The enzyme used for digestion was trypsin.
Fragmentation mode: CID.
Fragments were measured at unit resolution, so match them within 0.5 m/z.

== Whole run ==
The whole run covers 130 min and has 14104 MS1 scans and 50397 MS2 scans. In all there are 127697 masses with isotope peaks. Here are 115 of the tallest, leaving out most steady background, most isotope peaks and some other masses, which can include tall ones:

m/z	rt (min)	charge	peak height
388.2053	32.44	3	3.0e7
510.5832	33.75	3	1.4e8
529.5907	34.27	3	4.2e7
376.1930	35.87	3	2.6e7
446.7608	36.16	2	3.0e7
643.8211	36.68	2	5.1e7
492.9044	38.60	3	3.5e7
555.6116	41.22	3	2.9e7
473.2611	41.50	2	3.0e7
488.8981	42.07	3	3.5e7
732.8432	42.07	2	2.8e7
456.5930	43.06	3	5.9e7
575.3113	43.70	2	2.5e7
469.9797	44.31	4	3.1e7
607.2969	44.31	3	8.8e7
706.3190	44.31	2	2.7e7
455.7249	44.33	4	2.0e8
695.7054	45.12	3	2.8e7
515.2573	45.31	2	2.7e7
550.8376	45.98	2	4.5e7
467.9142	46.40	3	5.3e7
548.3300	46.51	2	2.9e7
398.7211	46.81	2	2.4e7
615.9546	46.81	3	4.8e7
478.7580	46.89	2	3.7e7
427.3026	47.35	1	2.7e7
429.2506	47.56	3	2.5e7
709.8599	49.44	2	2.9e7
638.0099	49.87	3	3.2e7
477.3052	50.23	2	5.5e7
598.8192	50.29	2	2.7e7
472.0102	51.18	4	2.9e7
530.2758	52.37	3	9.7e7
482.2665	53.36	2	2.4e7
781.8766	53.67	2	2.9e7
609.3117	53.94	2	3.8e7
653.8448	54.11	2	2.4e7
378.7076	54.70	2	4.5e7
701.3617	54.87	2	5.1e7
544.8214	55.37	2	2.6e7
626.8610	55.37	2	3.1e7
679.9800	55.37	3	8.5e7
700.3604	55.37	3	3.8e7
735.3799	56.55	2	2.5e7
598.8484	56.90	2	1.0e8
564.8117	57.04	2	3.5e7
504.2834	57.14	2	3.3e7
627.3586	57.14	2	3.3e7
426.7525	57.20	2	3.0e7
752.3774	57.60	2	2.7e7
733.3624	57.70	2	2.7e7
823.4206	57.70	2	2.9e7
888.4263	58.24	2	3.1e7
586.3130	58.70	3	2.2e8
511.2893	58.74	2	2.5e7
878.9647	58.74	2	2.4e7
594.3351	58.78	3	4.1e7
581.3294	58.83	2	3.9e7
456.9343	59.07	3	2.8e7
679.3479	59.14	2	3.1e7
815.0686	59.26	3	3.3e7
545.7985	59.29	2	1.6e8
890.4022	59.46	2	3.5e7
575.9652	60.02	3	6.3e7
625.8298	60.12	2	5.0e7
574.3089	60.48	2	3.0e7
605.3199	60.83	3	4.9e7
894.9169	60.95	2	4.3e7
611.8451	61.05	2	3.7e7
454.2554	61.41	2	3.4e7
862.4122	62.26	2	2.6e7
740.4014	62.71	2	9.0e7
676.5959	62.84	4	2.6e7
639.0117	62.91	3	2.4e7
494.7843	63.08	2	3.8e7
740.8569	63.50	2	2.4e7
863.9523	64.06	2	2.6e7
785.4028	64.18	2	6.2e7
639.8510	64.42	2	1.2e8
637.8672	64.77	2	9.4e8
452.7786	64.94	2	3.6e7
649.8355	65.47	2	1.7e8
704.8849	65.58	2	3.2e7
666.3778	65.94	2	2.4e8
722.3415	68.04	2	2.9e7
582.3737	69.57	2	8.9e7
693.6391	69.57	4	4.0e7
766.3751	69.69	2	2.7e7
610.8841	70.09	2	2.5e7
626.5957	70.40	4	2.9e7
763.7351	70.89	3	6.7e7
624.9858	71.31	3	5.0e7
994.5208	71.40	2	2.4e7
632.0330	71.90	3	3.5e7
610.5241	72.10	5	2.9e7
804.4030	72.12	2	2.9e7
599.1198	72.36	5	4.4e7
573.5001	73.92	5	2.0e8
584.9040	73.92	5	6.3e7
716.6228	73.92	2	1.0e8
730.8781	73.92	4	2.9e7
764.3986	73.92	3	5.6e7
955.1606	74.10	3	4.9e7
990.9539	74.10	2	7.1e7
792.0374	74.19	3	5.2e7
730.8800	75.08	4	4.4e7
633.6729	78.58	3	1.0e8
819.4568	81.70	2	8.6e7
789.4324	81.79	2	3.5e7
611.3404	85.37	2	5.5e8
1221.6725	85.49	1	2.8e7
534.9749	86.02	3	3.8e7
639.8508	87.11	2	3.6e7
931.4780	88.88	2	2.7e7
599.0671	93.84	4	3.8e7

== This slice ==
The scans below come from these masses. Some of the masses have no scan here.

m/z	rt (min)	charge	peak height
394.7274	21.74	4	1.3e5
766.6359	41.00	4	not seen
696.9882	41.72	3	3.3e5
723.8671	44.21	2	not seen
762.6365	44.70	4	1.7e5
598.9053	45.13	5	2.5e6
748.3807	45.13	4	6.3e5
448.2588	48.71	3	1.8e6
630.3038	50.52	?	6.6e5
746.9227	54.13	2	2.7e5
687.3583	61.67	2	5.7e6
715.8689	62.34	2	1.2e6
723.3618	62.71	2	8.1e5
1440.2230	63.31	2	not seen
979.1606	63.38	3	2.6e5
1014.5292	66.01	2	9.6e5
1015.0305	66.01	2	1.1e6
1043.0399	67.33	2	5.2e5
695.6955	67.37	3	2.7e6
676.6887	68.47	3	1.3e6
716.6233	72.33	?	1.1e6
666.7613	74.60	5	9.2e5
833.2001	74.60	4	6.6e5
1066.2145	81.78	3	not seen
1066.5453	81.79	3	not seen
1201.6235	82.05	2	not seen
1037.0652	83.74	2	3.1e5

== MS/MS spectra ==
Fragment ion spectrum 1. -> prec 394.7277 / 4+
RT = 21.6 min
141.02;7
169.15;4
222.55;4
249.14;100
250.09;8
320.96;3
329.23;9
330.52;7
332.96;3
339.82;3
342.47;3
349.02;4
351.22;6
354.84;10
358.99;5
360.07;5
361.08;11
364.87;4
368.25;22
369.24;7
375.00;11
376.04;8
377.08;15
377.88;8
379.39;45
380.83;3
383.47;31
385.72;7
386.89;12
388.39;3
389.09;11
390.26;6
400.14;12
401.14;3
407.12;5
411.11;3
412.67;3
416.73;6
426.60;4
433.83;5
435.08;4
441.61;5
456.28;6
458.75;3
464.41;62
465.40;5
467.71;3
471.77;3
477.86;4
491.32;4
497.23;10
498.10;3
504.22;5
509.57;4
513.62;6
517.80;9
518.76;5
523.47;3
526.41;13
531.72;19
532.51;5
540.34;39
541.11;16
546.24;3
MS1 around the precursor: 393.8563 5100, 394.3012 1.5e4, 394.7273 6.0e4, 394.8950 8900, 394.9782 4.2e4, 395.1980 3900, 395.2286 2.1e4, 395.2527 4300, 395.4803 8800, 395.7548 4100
Best match: [Carbamidomethyl]-KLRPLYNHPAGPR - 55%; else K[Carbamidomethyl]LRPLYNHPAGPR - 10%
These differ only in where the modification sits.
Annotation (top candidate): 249.14 [y5(2+)], 329.23 [y3], 375.00 [y7(2+)], 400.14 [y4], 401.14 [y4 iso1], 464.41 [y12(3+)], 497.23 [y5], 498.10 [y5 iso1], 540.34 [b8(2+)]

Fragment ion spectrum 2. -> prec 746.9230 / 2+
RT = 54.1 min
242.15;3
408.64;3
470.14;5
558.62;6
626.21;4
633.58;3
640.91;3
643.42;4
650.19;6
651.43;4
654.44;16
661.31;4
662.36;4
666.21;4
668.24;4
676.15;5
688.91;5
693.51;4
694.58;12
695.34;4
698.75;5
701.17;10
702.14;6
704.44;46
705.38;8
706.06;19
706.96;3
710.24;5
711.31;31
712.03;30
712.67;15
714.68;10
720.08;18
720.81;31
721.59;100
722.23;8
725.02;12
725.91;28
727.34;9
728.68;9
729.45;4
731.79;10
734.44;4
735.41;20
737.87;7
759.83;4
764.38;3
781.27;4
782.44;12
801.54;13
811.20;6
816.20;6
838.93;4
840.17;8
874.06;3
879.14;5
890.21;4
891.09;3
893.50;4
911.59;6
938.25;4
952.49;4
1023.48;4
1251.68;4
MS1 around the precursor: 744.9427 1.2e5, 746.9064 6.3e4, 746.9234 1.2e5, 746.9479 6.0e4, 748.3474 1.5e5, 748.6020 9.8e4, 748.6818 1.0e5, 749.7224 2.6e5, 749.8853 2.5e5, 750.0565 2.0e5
Best match: [Carbamidomethyl]-LALDIEITTYRK - 35%
Annotation: 242.15 [b2], 470.14 [b4], 668.24 [y5], 737.87 [parent-H2O(2+)], 764.38 [y6-NH3], 893.50 [y7-NH3], 1023.48 [y8], 1251.68 [y10]

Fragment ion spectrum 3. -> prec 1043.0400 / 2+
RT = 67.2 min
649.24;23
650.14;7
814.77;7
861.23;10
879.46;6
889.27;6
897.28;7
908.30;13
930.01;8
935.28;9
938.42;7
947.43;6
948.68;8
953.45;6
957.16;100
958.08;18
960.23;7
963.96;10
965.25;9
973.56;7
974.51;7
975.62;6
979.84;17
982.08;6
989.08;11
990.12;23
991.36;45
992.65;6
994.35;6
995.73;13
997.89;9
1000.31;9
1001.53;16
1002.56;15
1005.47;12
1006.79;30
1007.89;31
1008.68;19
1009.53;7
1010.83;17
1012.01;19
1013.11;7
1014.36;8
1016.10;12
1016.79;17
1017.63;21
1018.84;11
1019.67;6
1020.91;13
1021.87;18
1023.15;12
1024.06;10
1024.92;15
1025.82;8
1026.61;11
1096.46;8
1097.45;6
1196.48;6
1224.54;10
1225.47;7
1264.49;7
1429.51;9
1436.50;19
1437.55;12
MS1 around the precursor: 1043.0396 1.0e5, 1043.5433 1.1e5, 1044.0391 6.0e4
Best match: [Carbamidomethyl]-DGLNAEGLLRQPDAGNIFK - 35%
Annotation: 649.24 [y6], 650.14 [y6 iso1], 861.23 [y8], 957.16 [y18(2+)], 1096.46 [b10], 1097.45 [b10 iso1], 1224.54 [b11], 1225.47 [b11 iso1]

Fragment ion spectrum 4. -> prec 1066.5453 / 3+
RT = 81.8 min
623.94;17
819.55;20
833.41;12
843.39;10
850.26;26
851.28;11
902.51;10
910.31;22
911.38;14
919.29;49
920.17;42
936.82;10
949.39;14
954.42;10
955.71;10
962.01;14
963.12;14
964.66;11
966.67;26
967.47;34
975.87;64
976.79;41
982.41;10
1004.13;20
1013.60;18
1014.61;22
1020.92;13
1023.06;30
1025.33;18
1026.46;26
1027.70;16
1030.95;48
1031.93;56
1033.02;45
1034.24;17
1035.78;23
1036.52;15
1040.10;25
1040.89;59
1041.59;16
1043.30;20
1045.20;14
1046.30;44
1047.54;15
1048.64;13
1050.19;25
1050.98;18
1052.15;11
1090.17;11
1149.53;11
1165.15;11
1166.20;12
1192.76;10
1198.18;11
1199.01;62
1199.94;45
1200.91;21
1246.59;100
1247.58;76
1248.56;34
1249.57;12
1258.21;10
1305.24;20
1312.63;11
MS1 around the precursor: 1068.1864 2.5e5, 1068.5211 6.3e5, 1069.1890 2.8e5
Best match: LESEETIVLEAHDAQGDIPVTVTVQDFLK isolated at M+1 - 70%
Annotation: 623.94 [y11(2+)], 850.26 [y7], 851.28 [y7 iso1], 919.29 [b17(2+)], 949.39 [y8], 975.87 [b18(2+)], 1149.53 [y10], 1198.18 [y22(2+)], 1246.59 [y11], 1247.58 [y11 iso1], 1305.24 [y24(2+)]

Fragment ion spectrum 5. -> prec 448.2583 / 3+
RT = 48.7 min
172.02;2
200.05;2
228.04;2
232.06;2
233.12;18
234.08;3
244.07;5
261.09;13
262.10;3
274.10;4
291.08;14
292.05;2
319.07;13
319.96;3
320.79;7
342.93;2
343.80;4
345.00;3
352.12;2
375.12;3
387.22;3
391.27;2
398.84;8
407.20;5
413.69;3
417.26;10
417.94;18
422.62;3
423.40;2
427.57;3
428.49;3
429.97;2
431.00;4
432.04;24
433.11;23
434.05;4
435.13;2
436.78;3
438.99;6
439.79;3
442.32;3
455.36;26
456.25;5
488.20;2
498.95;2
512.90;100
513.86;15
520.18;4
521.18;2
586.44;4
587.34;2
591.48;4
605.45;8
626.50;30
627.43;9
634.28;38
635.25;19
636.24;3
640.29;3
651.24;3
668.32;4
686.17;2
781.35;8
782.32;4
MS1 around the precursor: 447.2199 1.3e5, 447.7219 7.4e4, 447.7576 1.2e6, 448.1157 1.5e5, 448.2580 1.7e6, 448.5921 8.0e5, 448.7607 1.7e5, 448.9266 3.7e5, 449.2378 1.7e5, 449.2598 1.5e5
Best match: [Carbamidomethyl]-NFDLRPGVIVR - 80%
Annotation: 274.10 [y2], 291.08 [a2], 319.07 [b2], 320.79 [y6(2+)], 387.22 [y3], 398.84 [y7(2+)], 417.26 [b3-NH3], 455.36 [y8(2+)], 512.90 [y9(2+)], 586.44 [y10(2+)], 640.29 [y6]

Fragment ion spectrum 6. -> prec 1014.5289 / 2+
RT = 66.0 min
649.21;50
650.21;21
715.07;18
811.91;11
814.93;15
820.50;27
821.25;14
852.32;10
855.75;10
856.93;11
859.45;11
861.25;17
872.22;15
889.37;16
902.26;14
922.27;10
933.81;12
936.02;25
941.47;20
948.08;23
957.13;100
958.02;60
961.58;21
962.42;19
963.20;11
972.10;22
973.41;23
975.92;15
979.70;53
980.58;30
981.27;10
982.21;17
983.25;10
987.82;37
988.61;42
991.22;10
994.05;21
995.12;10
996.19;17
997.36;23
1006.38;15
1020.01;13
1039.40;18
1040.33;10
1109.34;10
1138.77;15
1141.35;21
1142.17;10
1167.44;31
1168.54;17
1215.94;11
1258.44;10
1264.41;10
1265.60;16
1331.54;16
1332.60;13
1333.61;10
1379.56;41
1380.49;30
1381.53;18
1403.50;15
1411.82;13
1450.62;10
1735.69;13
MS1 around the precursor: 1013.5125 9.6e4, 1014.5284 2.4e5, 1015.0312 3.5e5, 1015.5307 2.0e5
Best match: DGLNAEGLLRQPDAGNIFK - 99%
Annotation: 649.21 [y6], 650.21 [y6 iso1], 715.07 [y13(2+)], 814.93 [y15(2+)], 861.25 [y8], 957.13 [y18(2+)], 1039.40 [b10], 1040.33 [b10 iso1], 1167.44 [b11], 1168.54 [b11 iso1], 1258.44 [y11], 1264.41 [b12], 1379.56 [b13], 1380.49 [b13 iso1], 1450.62 [b14]

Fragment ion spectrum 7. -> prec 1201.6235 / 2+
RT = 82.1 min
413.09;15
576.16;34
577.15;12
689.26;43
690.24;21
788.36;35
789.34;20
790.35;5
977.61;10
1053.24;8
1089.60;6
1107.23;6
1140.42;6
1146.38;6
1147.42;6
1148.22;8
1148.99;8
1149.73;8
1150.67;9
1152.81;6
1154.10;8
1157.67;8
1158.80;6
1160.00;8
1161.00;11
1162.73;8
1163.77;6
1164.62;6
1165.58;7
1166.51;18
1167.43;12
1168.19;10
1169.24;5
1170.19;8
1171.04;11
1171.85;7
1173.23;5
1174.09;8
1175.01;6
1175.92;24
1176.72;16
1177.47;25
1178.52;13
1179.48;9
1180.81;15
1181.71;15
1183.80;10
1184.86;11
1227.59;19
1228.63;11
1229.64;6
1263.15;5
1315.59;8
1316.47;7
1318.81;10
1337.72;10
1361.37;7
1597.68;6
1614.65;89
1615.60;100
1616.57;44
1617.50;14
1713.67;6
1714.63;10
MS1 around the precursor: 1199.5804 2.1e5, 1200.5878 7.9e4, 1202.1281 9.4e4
Best match: [Carbamidomethyl]-IIEYLVPDSGPEQSLLDTSLR - 35%; else EC[Carbamidomethyl]YSVFTNRRPFGPVGFLKK - 5%
Different peptides fit this precursor.
Annotation (top candidate): 413.09 [b3], 576.16 [b4], 577.15 [b4 iso1], 689.26 [b5], 690.24 [b5 iso1], 788.36 [b6], 789.34 [b6 iso1], 1315.59 [y12], 1316.47 [y12 iso1], 1597.68 [y15-NH3], 1614.65 [y15], 1615.60 [y15 iso1], 1713.67 [y16]

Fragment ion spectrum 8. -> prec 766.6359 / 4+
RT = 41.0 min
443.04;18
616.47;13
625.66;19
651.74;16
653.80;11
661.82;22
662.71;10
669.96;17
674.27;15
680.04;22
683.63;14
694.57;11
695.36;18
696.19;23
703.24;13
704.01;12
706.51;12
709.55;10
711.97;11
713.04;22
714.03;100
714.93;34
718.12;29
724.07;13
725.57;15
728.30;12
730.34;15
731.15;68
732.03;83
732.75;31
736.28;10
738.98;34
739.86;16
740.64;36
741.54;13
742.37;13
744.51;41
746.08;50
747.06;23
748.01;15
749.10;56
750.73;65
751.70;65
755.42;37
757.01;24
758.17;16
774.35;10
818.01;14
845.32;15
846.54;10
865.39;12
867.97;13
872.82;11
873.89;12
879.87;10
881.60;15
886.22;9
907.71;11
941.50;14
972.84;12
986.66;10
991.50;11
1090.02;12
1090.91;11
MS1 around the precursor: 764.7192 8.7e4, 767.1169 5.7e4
Best match: [Carbamidomethyl]-ALNDHHVYLEGTLLKPNM[Oxidation]VTAGHAC[Carbamidomethyl]TK - 10%; else ALNDH[Carbamidomethyl]HVYLEGTLLKPNM[Oxidation]VTAGHAC[Carbamidomethyl]TK - 10%; else ALNDHH[Carbamidomethyl]VYLEGTLLKPNM[Oxidation]VTAGHAC[Carbamidomethyl]TK - 10%
These differ only in where the modification sits.
Annotation (top candidate): 653.80 [b11(2+)], 728.30 [b6-NH3], 740.64 [b19(3+) or y20(3+)], 744.51 [y7], 845.32 [y8], 881.60 [b15(2+)]

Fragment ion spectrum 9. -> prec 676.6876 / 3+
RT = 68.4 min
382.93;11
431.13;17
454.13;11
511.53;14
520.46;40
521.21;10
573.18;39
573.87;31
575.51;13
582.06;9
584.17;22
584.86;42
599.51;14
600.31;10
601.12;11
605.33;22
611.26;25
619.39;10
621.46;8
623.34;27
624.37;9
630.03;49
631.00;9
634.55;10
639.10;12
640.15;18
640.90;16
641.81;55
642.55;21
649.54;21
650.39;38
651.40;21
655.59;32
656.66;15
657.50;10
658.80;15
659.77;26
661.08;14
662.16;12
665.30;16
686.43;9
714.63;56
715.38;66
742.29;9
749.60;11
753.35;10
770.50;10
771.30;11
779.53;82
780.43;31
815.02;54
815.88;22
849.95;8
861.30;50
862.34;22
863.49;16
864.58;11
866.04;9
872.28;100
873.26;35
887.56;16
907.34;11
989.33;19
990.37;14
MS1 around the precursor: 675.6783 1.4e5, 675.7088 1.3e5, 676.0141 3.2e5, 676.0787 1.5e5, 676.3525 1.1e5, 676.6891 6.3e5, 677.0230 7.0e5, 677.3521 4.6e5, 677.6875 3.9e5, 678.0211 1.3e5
Same neutral mass as scan 6, in a different charge state, but 2 min later. Recurring here: that scan's y6, y8, y13(2+) and y15(2+).
Best match: DGLNAEGLLRQPDAGNIFK - 99%
Annotation: 520.46 [b10(2+)], 521.21 [y4], 573.18 [y10(2+)], 630.03 [y11(2+)], 649.54 [y6], 686.43 [y12(2+)], 715.38 [y13(2+)], 753.35 [b8-NH3], 770.50 [b8 or y14-H2O(2+)], 779.53 [y14(2+)], 815.02 [y15(2+)], 861.30 [y8], 862.34 [y8 iso1], 872.28 [y16(2+)]

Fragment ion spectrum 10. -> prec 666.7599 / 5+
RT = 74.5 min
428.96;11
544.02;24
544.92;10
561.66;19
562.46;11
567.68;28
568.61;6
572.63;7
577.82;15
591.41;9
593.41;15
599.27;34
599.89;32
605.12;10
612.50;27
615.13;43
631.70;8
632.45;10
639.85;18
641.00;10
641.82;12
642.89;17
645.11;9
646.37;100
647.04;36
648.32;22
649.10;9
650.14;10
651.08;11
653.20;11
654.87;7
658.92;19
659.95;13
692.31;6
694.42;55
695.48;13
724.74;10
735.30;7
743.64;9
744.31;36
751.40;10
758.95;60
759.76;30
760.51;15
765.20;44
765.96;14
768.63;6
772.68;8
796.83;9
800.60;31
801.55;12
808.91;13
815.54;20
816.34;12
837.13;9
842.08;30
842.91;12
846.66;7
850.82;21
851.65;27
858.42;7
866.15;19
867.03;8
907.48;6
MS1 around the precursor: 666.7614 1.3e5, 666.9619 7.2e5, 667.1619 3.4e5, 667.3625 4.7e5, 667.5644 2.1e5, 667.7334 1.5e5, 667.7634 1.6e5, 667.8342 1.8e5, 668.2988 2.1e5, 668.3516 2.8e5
Best match: IHTIVISVQHNEDITLEAMQEALKEQVIK - 90%
Annotation: 694.42 [y12(2+)], 744.31 [y6], 800.60 [b14(2+)], 815.54 [y14(2+)], 842.08 [b15-H2O(2+)], 866.15 [y15(2+)], 907.48 [b16(2+)]

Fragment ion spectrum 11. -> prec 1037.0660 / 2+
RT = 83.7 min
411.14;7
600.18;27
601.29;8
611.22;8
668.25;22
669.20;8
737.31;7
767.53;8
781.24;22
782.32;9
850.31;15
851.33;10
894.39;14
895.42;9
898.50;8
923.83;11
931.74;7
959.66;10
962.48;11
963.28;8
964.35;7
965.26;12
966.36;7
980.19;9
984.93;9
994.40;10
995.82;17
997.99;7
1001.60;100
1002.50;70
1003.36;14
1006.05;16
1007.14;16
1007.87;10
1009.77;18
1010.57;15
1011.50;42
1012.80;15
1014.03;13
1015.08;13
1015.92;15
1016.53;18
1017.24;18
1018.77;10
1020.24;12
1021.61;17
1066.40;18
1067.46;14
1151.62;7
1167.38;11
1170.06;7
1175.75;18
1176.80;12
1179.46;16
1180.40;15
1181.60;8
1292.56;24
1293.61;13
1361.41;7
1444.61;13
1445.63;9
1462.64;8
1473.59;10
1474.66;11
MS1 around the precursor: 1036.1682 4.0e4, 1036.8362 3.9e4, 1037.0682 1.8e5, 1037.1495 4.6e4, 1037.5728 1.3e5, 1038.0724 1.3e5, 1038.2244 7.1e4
Best match: [Gln->pyro-Glu]-QVTVEAGILLTDLHPQLDK - 99%
Annotation: 411.14 [b4], 600.18 [y5], 601.29 [y5 iso1], 611.22 [b6], 668.25 [b7], 669.20 [b7 iso1], 737.31 [y6], 767.53 [y14(2+)], 781.24 [b8], 782.32 [b8 iso1], 850.31 [y7], 851.33 [y7 iso1], 894.39 [b9], 895.42 [b9 iso1], 931.74 [y17(2+)], 965.26 [y8], 966.36 [y8 iso1], 1066.40 [y9], 1067.46 [y9 iso1], 1179.46 [y10], 1292.56 [y11], 1293.61 [y11 iso1], 1462.64 [y13], 1473.59 [b14], 1474.66 [b14 iso1]

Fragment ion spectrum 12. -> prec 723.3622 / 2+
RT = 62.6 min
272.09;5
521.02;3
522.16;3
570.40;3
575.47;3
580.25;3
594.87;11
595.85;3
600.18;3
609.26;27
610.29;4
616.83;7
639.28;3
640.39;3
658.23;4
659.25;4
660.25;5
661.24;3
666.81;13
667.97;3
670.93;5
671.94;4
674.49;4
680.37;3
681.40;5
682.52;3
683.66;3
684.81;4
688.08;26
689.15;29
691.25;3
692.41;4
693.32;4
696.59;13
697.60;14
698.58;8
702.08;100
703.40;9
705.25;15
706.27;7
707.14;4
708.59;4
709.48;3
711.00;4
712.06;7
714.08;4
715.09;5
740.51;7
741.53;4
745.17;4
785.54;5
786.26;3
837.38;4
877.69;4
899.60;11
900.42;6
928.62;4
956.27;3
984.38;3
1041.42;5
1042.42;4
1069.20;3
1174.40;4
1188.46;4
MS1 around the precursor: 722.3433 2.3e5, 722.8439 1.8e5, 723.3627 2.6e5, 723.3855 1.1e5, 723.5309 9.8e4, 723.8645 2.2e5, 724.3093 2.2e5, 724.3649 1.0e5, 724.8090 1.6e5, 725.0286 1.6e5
Best match: [Carbamidomethyl]-AEFGFDLSHIPR - 65%; else AE[Carbamidomethyl]FGFDLSHIPR - 5%
These differ only in where the modification sits.
Annotation (top candidate): 272.09 [y2], 594.87 [y10(2+)], 609.26 [y5 or b5], 705.25 [y6-NH3], 984.38 [y8], 1041.42 [y9], 1042.42 [y9 iso1], 1174.40 [b10], 1188.46 [y10]

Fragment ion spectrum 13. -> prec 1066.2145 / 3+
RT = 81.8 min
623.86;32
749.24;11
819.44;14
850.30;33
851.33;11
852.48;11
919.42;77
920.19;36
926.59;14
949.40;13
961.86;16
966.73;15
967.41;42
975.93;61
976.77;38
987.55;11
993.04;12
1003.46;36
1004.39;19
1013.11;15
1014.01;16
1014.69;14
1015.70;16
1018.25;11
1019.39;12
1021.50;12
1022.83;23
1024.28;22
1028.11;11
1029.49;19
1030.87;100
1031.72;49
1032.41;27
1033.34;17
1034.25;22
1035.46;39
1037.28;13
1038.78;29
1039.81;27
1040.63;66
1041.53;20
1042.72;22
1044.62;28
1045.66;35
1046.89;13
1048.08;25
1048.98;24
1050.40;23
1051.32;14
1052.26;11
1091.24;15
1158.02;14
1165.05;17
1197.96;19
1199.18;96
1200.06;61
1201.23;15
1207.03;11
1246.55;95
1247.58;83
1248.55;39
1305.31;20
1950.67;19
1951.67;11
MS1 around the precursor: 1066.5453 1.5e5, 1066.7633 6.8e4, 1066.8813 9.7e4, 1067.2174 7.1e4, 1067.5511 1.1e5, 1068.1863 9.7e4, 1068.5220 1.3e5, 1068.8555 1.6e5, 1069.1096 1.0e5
Best match: LESEETIVLEAHDAQGDIPVTVTVQDFLK - 90%
Annotation: 623.86 [y11(2+)], 749.24 [y6], 850.30 [y7], 851.33 [y7 iso1], 919.42 [b17(2+)], 949.40 [y8], 975.93 [b18(2+)], 1024.28 [b19(2+)], 1032.41 [y9-H2O], 1033.34 [y9-H2O iso1], 1050.40 [y9], 1051.32 [y9 iso1], 1165.05 [b22-H2O(2+)], 1197.96 [y22(2+)], 1246.55 [y11], 1247.58 [y11 iso1], 1305.31 [y24(2+)], 1950.67 [b18], 1951.67 [b18 iso1]

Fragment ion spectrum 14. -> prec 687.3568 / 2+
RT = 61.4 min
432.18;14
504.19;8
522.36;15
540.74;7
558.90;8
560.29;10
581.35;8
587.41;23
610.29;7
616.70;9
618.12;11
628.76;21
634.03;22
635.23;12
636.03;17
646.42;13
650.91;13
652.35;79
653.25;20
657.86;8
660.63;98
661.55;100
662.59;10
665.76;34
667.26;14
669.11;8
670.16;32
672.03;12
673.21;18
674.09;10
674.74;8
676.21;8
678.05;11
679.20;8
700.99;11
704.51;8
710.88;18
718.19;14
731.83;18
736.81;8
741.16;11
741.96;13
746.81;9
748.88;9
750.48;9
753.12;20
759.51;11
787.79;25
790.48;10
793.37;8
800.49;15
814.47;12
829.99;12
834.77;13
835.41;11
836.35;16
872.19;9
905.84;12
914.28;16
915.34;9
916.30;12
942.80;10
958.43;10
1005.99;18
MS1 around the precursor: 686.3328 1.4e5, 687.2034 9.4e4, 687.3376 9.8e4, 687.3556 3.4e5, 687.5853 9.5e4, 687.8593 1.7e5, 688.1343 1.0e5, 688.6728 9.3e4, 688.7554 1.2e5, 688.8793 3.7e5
Best match: AEMQQILQGLDK - 90%
Annotation: 432.18 [y4], 560.29 [y5], 673.21 [y6], 674.09 [y6 iso1], 914.28 [y8], 915.34 [y8 iso1]

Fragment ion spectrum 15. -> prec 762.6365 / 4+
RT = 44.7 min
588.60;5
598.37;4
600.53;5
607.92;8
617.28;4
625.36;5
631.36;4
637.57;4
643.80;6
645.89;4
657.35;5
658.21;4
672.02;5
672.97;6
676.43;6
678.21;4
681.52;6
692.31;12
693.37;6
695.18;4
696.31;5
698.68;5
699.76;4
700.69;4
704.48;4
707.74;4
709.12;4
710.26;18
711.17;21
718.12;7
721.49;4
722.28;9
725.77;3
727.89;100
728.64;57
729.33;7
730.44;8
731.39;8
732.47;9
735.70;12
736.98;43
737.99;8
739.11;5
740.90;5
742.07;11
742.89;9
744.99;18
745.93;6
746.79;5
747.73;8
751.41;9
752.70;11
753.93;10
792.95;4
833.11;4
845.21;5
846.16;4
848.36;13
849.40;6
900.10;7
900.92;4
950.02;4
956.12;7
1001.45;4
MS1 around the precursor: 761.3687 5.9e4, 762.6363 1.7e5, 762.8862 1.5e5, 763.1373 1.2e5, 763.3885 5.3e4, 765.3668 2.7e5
Best match: no confident match

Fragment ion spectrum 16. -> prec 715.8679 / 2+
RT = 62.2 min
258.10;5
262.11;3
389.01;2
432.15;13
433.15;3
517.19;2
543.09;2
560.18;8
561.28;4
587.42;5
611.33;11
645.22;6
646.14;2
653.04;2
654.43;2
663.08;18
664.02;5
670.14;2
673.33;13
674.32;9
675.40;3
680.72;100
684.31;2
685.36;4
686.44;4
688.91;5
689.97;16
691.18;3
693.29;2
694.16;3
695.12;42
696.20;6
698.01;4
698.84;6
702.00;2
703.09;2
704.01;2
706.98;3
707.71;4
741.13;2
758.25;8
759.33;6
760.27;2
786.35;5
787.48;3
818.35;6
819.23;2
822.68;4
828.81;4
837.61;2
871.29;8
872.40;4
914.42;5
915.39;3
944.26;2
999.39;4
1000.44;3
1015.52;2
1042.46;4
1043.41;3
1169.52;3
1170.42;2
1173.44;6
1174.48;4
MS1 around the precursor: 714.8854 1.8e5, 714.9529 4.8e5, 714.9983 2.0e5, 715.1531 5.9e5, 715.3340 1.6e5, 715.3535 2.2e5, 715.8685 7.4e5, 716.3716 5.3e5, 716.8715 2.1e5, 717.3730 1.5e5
Against scan 14, the neutral mass is about 57.02 Da heavier. Recurring here: that scan's y4, y5, y6 and y8.
Best match: [Carbamidomethyl]-AEMQQILQGLDK - 65%; else AE[Carbamidomethyl]MQQILQGLDK - 5%
These differ only in where the modification sits.
Annotation (top candidate): 258.10 [b2], 262.11 [y2], 389.01 [b3], 432.15 [y4], 433.15 [y4 iso1], 517.19 [b4], 543.09 [y5-NH3], 560.18 [y5], 561.28 [y5 iso1], 645.22 [b5], 646.14 [b5 iso1], 673.33 [y6], 741.13 [b6-NH3], 758.25 [b6], 786.35 [y7], 787.48 [y7 iso1], 871.29 [b7], 872.40 [b7 iso1], 914.42 [y8], 915.39 [y8 iso1], 999.39 [b8], 1000.44 [b8 iso1], 1042.46 [y9], 1043.41 [y9 iso1], 1169.52 [b10], 1170.42 [b10 iso1], 1173.44 [y10], 1174.48 [y10 iso1]

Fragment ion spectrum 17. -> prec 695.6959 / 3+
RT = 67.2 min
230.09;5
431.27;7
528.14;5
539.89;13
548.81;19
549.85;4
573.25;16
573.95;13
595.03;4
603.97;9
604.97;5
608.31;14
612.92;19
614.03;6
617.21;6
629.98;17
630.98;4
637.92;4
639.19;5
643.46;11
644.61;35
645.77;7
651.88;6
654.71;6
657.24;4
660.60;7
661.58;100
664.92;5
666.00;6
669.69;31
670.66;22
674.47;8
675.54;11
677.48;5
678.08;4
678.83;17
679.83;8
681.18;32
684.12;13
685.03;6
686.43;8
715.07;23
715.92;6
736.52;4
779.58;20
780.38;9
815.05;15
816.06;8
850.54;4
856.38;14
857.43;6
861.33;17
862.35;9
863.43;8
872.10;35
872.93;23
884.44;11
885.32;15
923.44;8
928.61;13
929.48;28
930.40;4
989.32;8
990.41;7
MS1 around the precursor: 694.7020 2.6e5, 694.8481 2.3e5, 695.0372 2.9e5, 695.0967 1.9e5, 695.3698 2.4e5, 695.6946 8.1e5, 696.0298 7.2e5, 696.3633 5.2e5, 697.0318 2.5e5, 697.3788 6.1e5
Against scan 6, this peptide measures about 57.02 Da heavier. Shared peaks include scan 6's y8, y13(2+) and y15(2+).
Best match: [Carbamidomethyl]-DGLNAEGLLRQPDAGNIFK - 60%; else D[Carbamidomethyl]GLNAEGLLRQPDAGNIFK - 10%
These differ only in where the modification sits.
Annotation (top candidate): 230.09 [b2], 431.27 [y8(2+)], 528.14 [b5], 539.89 [b10-H2O(2+)], 548.81 [b10(2+)], 573.25 [y10(2+)], 603.97 [b11-H2O(2+)], 612.92 [b11(2+)], 629.98 [y11(2+)], 639.19 [b6-H2O], 657.24 [b6], 661.58 [b12(2+)], 686.43 [y12(2+)], 715.07 [y13(2+)], 779.58 [y14(2+)], 815.05 [y15(2+)], 861.33 [y8], 862.35 [y8 iso1], 872.10 [y16(2+)], 928.61 [y17(2+)], 989.32 [y9]

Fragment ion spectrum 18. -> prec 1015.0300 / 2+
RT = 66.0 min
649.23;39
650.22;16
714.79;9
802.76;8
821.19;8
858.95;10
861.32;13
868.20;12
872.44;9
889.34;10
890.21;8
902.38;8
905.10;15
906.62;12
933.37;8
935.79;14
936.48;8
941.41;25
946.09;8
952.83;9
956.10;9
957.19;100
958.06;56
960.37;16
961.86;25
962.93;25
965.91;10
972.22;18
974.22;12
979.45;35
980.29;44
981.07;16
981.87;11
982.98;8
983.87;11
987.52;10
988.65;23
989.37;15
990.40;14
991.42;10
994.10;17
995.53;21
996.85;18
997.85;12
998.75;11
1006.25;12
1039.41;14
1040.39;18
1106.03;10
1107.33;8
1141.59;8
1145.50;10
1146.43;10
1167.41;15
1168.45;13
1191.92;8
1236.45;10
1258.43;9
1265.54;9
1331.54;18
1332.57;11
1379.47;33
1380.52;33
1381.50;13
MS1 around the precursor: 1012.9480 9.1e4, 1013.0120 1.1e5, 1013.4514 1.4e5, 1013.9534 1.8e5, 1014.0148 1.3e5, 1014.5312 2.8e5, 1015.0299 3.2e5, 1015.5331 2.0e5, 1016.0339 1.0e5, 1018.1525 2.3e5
Best match: DGLNAEGLLRQPDAGNIFK isolated at M+1 - 99%
Annotation: 649.23 [y6], 650.22 [y6 iso1], 714.79 [y13(2+)], 861.32 [y8], 957.19 [y18(2+)], 989.37 [y9], 1039.41 [b10], 1145.50 [y10], 1167.41 [b11], 1168.45 [b11 iso1], 1258.43 [y11], 1379.47 [b13], 1380.52 [b13 iso1]

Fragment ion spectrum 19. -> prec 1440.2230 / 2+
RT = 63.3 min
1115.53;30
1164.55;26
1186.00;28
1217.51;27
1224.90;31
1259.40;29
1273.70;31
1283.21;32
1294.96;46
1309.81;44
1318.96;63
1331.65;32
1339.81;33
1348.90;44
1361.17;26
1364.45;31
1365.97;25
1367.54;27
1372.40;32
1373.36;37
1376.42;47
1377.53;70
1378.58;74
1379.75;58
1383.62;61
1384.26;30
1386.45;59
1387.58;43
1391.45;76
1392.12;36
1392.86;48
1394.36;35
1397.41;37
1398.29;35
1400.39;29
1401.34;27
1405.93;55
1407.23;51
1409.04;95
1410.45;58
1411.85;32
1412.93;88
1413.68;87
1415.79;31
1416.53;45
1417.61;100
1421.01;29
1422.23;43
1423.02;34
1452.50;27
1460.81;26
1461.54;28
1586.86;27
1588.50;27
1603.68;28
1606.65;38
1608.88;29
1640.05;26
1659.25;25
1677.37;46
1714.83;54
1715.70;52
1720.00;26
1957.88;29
Best match: KNHEEEVQGLEAQ[Deamidated]IASSGLTVEVDAPK - 35%
Annotation: 1115.53 [y11], 1164.55 [b10], 1186.00 [y23(2+)], 1364.45 [b12], 1386.45 [y14], 1387.58 [y14 iso1], 1588.50 [b14-H2O], 1606.65 [b14]

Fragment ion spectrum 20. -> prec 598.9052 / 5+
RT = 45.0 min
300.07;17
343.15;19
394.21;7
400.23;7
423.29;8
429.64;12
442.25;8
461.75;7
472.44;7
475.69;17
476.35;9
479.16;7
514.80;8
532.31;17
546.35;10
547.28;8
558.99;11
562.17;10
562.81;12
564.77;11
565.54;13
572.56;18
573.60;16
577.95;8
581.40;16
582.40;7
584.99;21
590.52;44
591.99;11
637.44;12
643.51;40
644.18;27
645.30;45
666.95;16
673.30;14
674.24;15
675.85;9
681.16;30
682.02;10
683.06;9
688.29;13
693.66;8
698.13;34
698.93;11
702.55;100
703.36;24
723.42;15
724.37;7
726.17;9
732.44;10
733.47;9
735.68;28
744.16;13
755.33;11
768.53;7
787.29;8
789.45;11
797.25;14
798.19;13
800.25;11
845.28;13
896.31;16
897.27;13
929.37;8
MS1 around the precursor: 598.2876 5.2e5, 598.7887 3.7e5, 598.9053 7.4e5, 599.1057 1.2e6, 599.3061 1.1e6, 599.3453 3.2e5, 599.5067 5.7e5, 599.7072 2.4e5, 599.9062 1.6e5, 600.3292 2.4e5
Best match: ALNDHHVYLEGTLLKPNMVTAGHAC[Carbamidomethyl]TK - 99%
Annotation: 394.21 [b7(2+)], 423.29 [y8(2+)], 475.69 [b8(2+)], 479.16 [y4], 532.31 [b9(2+)], 643.51 [y18(3+)], 673.30 [y6], 675.85 [b12(2+)], 688.29 [b6], 732.44 [b13(2+)], 768.53 [y21(3+)], 787.29 [b7], 845.28 [y8]

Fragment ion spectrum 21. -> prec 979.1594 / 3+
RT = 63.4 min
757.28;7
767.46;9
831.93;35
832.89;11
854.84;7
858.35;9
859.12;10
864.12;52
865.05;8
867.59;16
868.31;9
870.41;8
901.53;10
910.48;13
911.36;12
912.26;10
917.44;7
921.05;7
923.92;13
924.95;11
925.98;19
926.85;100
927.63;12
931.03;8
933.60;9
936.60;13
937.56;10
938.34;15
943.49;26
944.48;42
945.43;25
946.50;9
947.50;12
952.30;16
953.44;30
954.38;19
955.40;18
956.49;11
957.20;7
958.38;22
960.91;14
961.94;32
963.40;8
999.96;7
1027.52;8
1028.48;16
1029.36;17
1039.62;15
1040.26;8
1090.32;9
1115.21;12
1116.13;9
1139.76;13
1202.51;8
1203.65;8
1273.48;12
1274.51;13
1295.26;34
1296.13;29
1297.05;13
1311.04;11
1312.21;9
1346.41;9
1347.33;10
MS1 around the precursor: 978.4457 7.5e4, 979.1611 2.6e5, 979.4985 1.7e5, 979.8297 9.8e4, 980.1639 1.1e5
Best match: [Carbamidomethyl]-KNHEEEVQGLEAQIASSGLTVEVDAPK - 30%; else KNH[Carbamidomethyl]EEEVQGLEAQIASSGLTVEVDAPK - 15%; else KNHEEEVQGLE[Carbamidomethyl]AQIASSGLTVEVDAPK - 10%; else KNHEEE[Carbamidomethyl]VQGLEAQIASSGLTVEVDAPK - 5%
These differ only in where the modification sits.
Annotation (top candidate): 757.28 [y7], 831.93 [b14(2+)], 867.59 [b15(2+)], 1028.48 [y10], 1039.62 [b19(2+)], 1139.76 [b21(2+)], 1202.51 [y12], 1311.04 [b24(2+)]

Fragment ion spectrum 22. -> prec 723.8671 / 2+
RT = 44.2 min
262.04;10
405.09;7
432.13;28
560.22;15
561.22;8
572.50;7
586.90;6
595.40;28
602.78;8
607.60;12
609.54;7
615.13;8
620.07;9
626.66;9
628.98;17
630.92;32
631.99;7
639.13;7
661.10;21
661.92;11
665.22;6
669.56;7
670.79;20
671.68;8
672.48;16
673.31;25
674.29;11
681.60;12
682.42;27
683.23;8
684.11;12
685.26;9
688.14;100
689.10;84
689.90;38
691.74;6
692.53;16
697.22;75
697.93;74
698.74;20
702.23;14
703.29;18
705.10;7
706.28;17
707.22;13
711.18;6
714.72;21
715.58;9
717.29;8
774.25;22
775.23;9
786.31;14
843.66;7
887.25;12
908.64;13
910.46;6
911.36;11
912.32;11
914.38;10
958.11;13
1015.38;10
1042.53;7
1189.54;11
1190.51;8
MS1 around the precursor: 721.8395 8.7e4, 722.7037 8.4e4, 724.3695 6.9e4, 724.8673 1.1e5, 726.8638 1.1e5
Against scan 14, the neutral mass is about 73.02 Da heavier. Recurring here: that scan's y4, y5, y6 and y8.
Best match: [Carbamidomethyl]-AEM[Oxidation]QQILQGLDK - 60%; else AE[Carbamidomethyl]M[Oxidation]QQILQGLDK - 15%
These differ only in where the modification sits.
Annotation (top candidate): 262.04 [y2], 405.09 [b3], 432.13 [y4], 560.22 [y5], 595.40 [y10(2+)], 661.10 [b5], 661.92 [b5 iso1], 673.31 [y6], 674.29 [y6 iso1], 714.72 [parent-H2O(2+)], 774.25 [b6], 775.23 [b6 iso1], 786.31 [y7], 887.25 [b7], 914.38 [y8], 1015.38 [b8], 1042.53 [y9], 1189.54 [y10], 1190.51 [y10 iso1]

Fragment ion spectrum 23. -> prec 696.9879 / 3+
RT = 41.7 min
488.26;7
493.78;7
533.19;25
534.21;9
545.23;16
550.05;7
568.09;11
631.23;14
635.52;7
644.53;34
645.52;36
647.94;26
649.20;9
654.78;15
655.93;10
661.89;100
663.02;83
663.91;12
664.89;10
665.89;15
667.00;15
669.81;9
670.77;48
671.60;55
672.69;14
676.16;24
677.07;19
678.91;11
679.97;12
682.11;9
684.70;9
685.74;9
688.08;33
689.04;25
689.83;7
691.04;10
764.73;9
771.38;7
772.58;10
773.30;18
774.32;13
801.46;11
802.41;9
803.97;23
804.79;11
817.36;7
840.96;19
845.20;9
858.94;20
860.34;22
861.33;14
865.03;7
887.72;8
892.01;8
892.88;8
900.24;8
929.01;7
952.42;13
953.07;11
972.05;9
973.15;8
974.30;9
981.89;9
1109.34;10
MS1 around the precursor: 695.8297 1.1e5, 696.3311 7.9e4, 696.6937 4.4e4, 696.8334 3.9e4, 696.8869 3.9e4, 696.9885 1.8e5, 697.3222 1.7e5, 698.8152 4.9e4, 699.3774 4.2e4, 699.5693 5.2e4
Best match: [Carbamidomethyl]-KPFDPENTEEAEFHVDK - 25%; else KPFDPENTE[Carbamidomethyl]EAEFHVDK - 20%; else KPFDPE[Carbamidomethyl]NTEEAEFHVDK - 10%; else K[Carbamidomethyl]PFDPENTEEAEFHVDK - 10%
These differ only in where the modification sits.
Annotation (top candidate): 493.78 [b8(2+)], 545.23 [b4], 635.52 [y16(3+)], 645.52 [y5], 771.38 [b6], 845.20 [y7], 865.03 [b14(2+)], 952.42 [y16(2+)], 972.05 [b16(2+)], 974.30 [y8]

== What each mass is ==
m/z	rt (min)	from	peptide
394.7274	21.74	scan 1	[Carbamidomethyl]-KLRPLYNHPAGPR (uncertain)
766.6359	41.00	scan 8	[Carbamidomethyl]-ALNDHHVYLEGTLLKPNM[Oxidation]VTAGHAC[Carbamidomethyl]TK (only a guess)
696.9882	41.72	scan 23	[Carbamidomethyl]-KPFDPENTEEAEFHVDK (only a guess)
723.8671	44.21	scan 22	[Carbamidomethyl]-AEM[Oxidation]QQILQGLDK (uncertain)
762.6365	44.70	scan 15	unassigned
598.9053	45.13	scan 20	ALNDHHVYLEGTLLKPNMVTAGHAC[Carbamidomethyl]TK
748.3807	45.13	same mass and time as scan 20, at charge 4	ALNDHHVYLEGTLLKPNMVTAGHAC[Carbamidomethyl]TK
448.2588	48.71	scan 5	[Carbamidomethyl]-NFDLRPGVIVR (uncertain)
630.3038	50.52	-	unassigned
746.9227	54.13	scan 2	[Carbamidomethyl]-LALDIEITTYRK (only a guess)
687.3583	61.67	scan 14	AEMQQILQGLDK
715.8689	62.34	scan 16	[Carbamidomethyl]-AEMQQILQGLDK (uncertain)
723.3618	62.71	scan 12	[Carbamidomethyl]-AEFGFDLSHIPR (uncertain)
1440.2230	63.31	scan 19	KNHEEEVQGLEAQ[Deamidated]IASSGLTVEVDAPK (only a guess)
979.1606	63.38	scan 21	[Carbamidomethyl]-KNHEEEVQGLEAQIASSGLTVEVDAPK (only a guess)
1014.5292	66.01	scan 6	DGLNAEGLLRQPDAGNIFK
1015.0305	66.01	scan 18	DGLNAEGLLRQPDAGNIFK isolated at M+1
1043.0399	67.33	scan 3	[Carbamidomethyl]-DGLNAEGLLRQPDAGNIFK (only a guess)
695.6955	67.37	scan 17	[Carbamidomethyl]-DGLNAEGLLRQPDAGNIFK (uncertain)
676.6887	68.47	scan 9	DGLNAEGLLRQPDAGNIFK
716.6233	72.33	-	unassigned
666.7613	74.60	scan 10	IHTIVISVQHNEDITLEAMQEALKEQVIK
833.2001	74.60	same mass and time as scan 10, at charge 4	IHTIVISVQHNEDITLEAMQEALKEQVIK
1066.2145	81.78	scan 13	LESEETIVLEAHDAQGDIPVTVTVQDFLK
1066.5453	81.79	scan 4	LESEETIVLEAHDAQGDIPVTVTVQDFLK isolated at M+1 (uncertain)
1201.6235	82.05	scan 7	[Carbamidomethyl]-IIEYLVPDSGPEQSLLDTSLR (only a guess)
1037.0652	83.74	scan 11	[Gln->pyro-Glu]-QVTVEAGILLTDLHPQLDK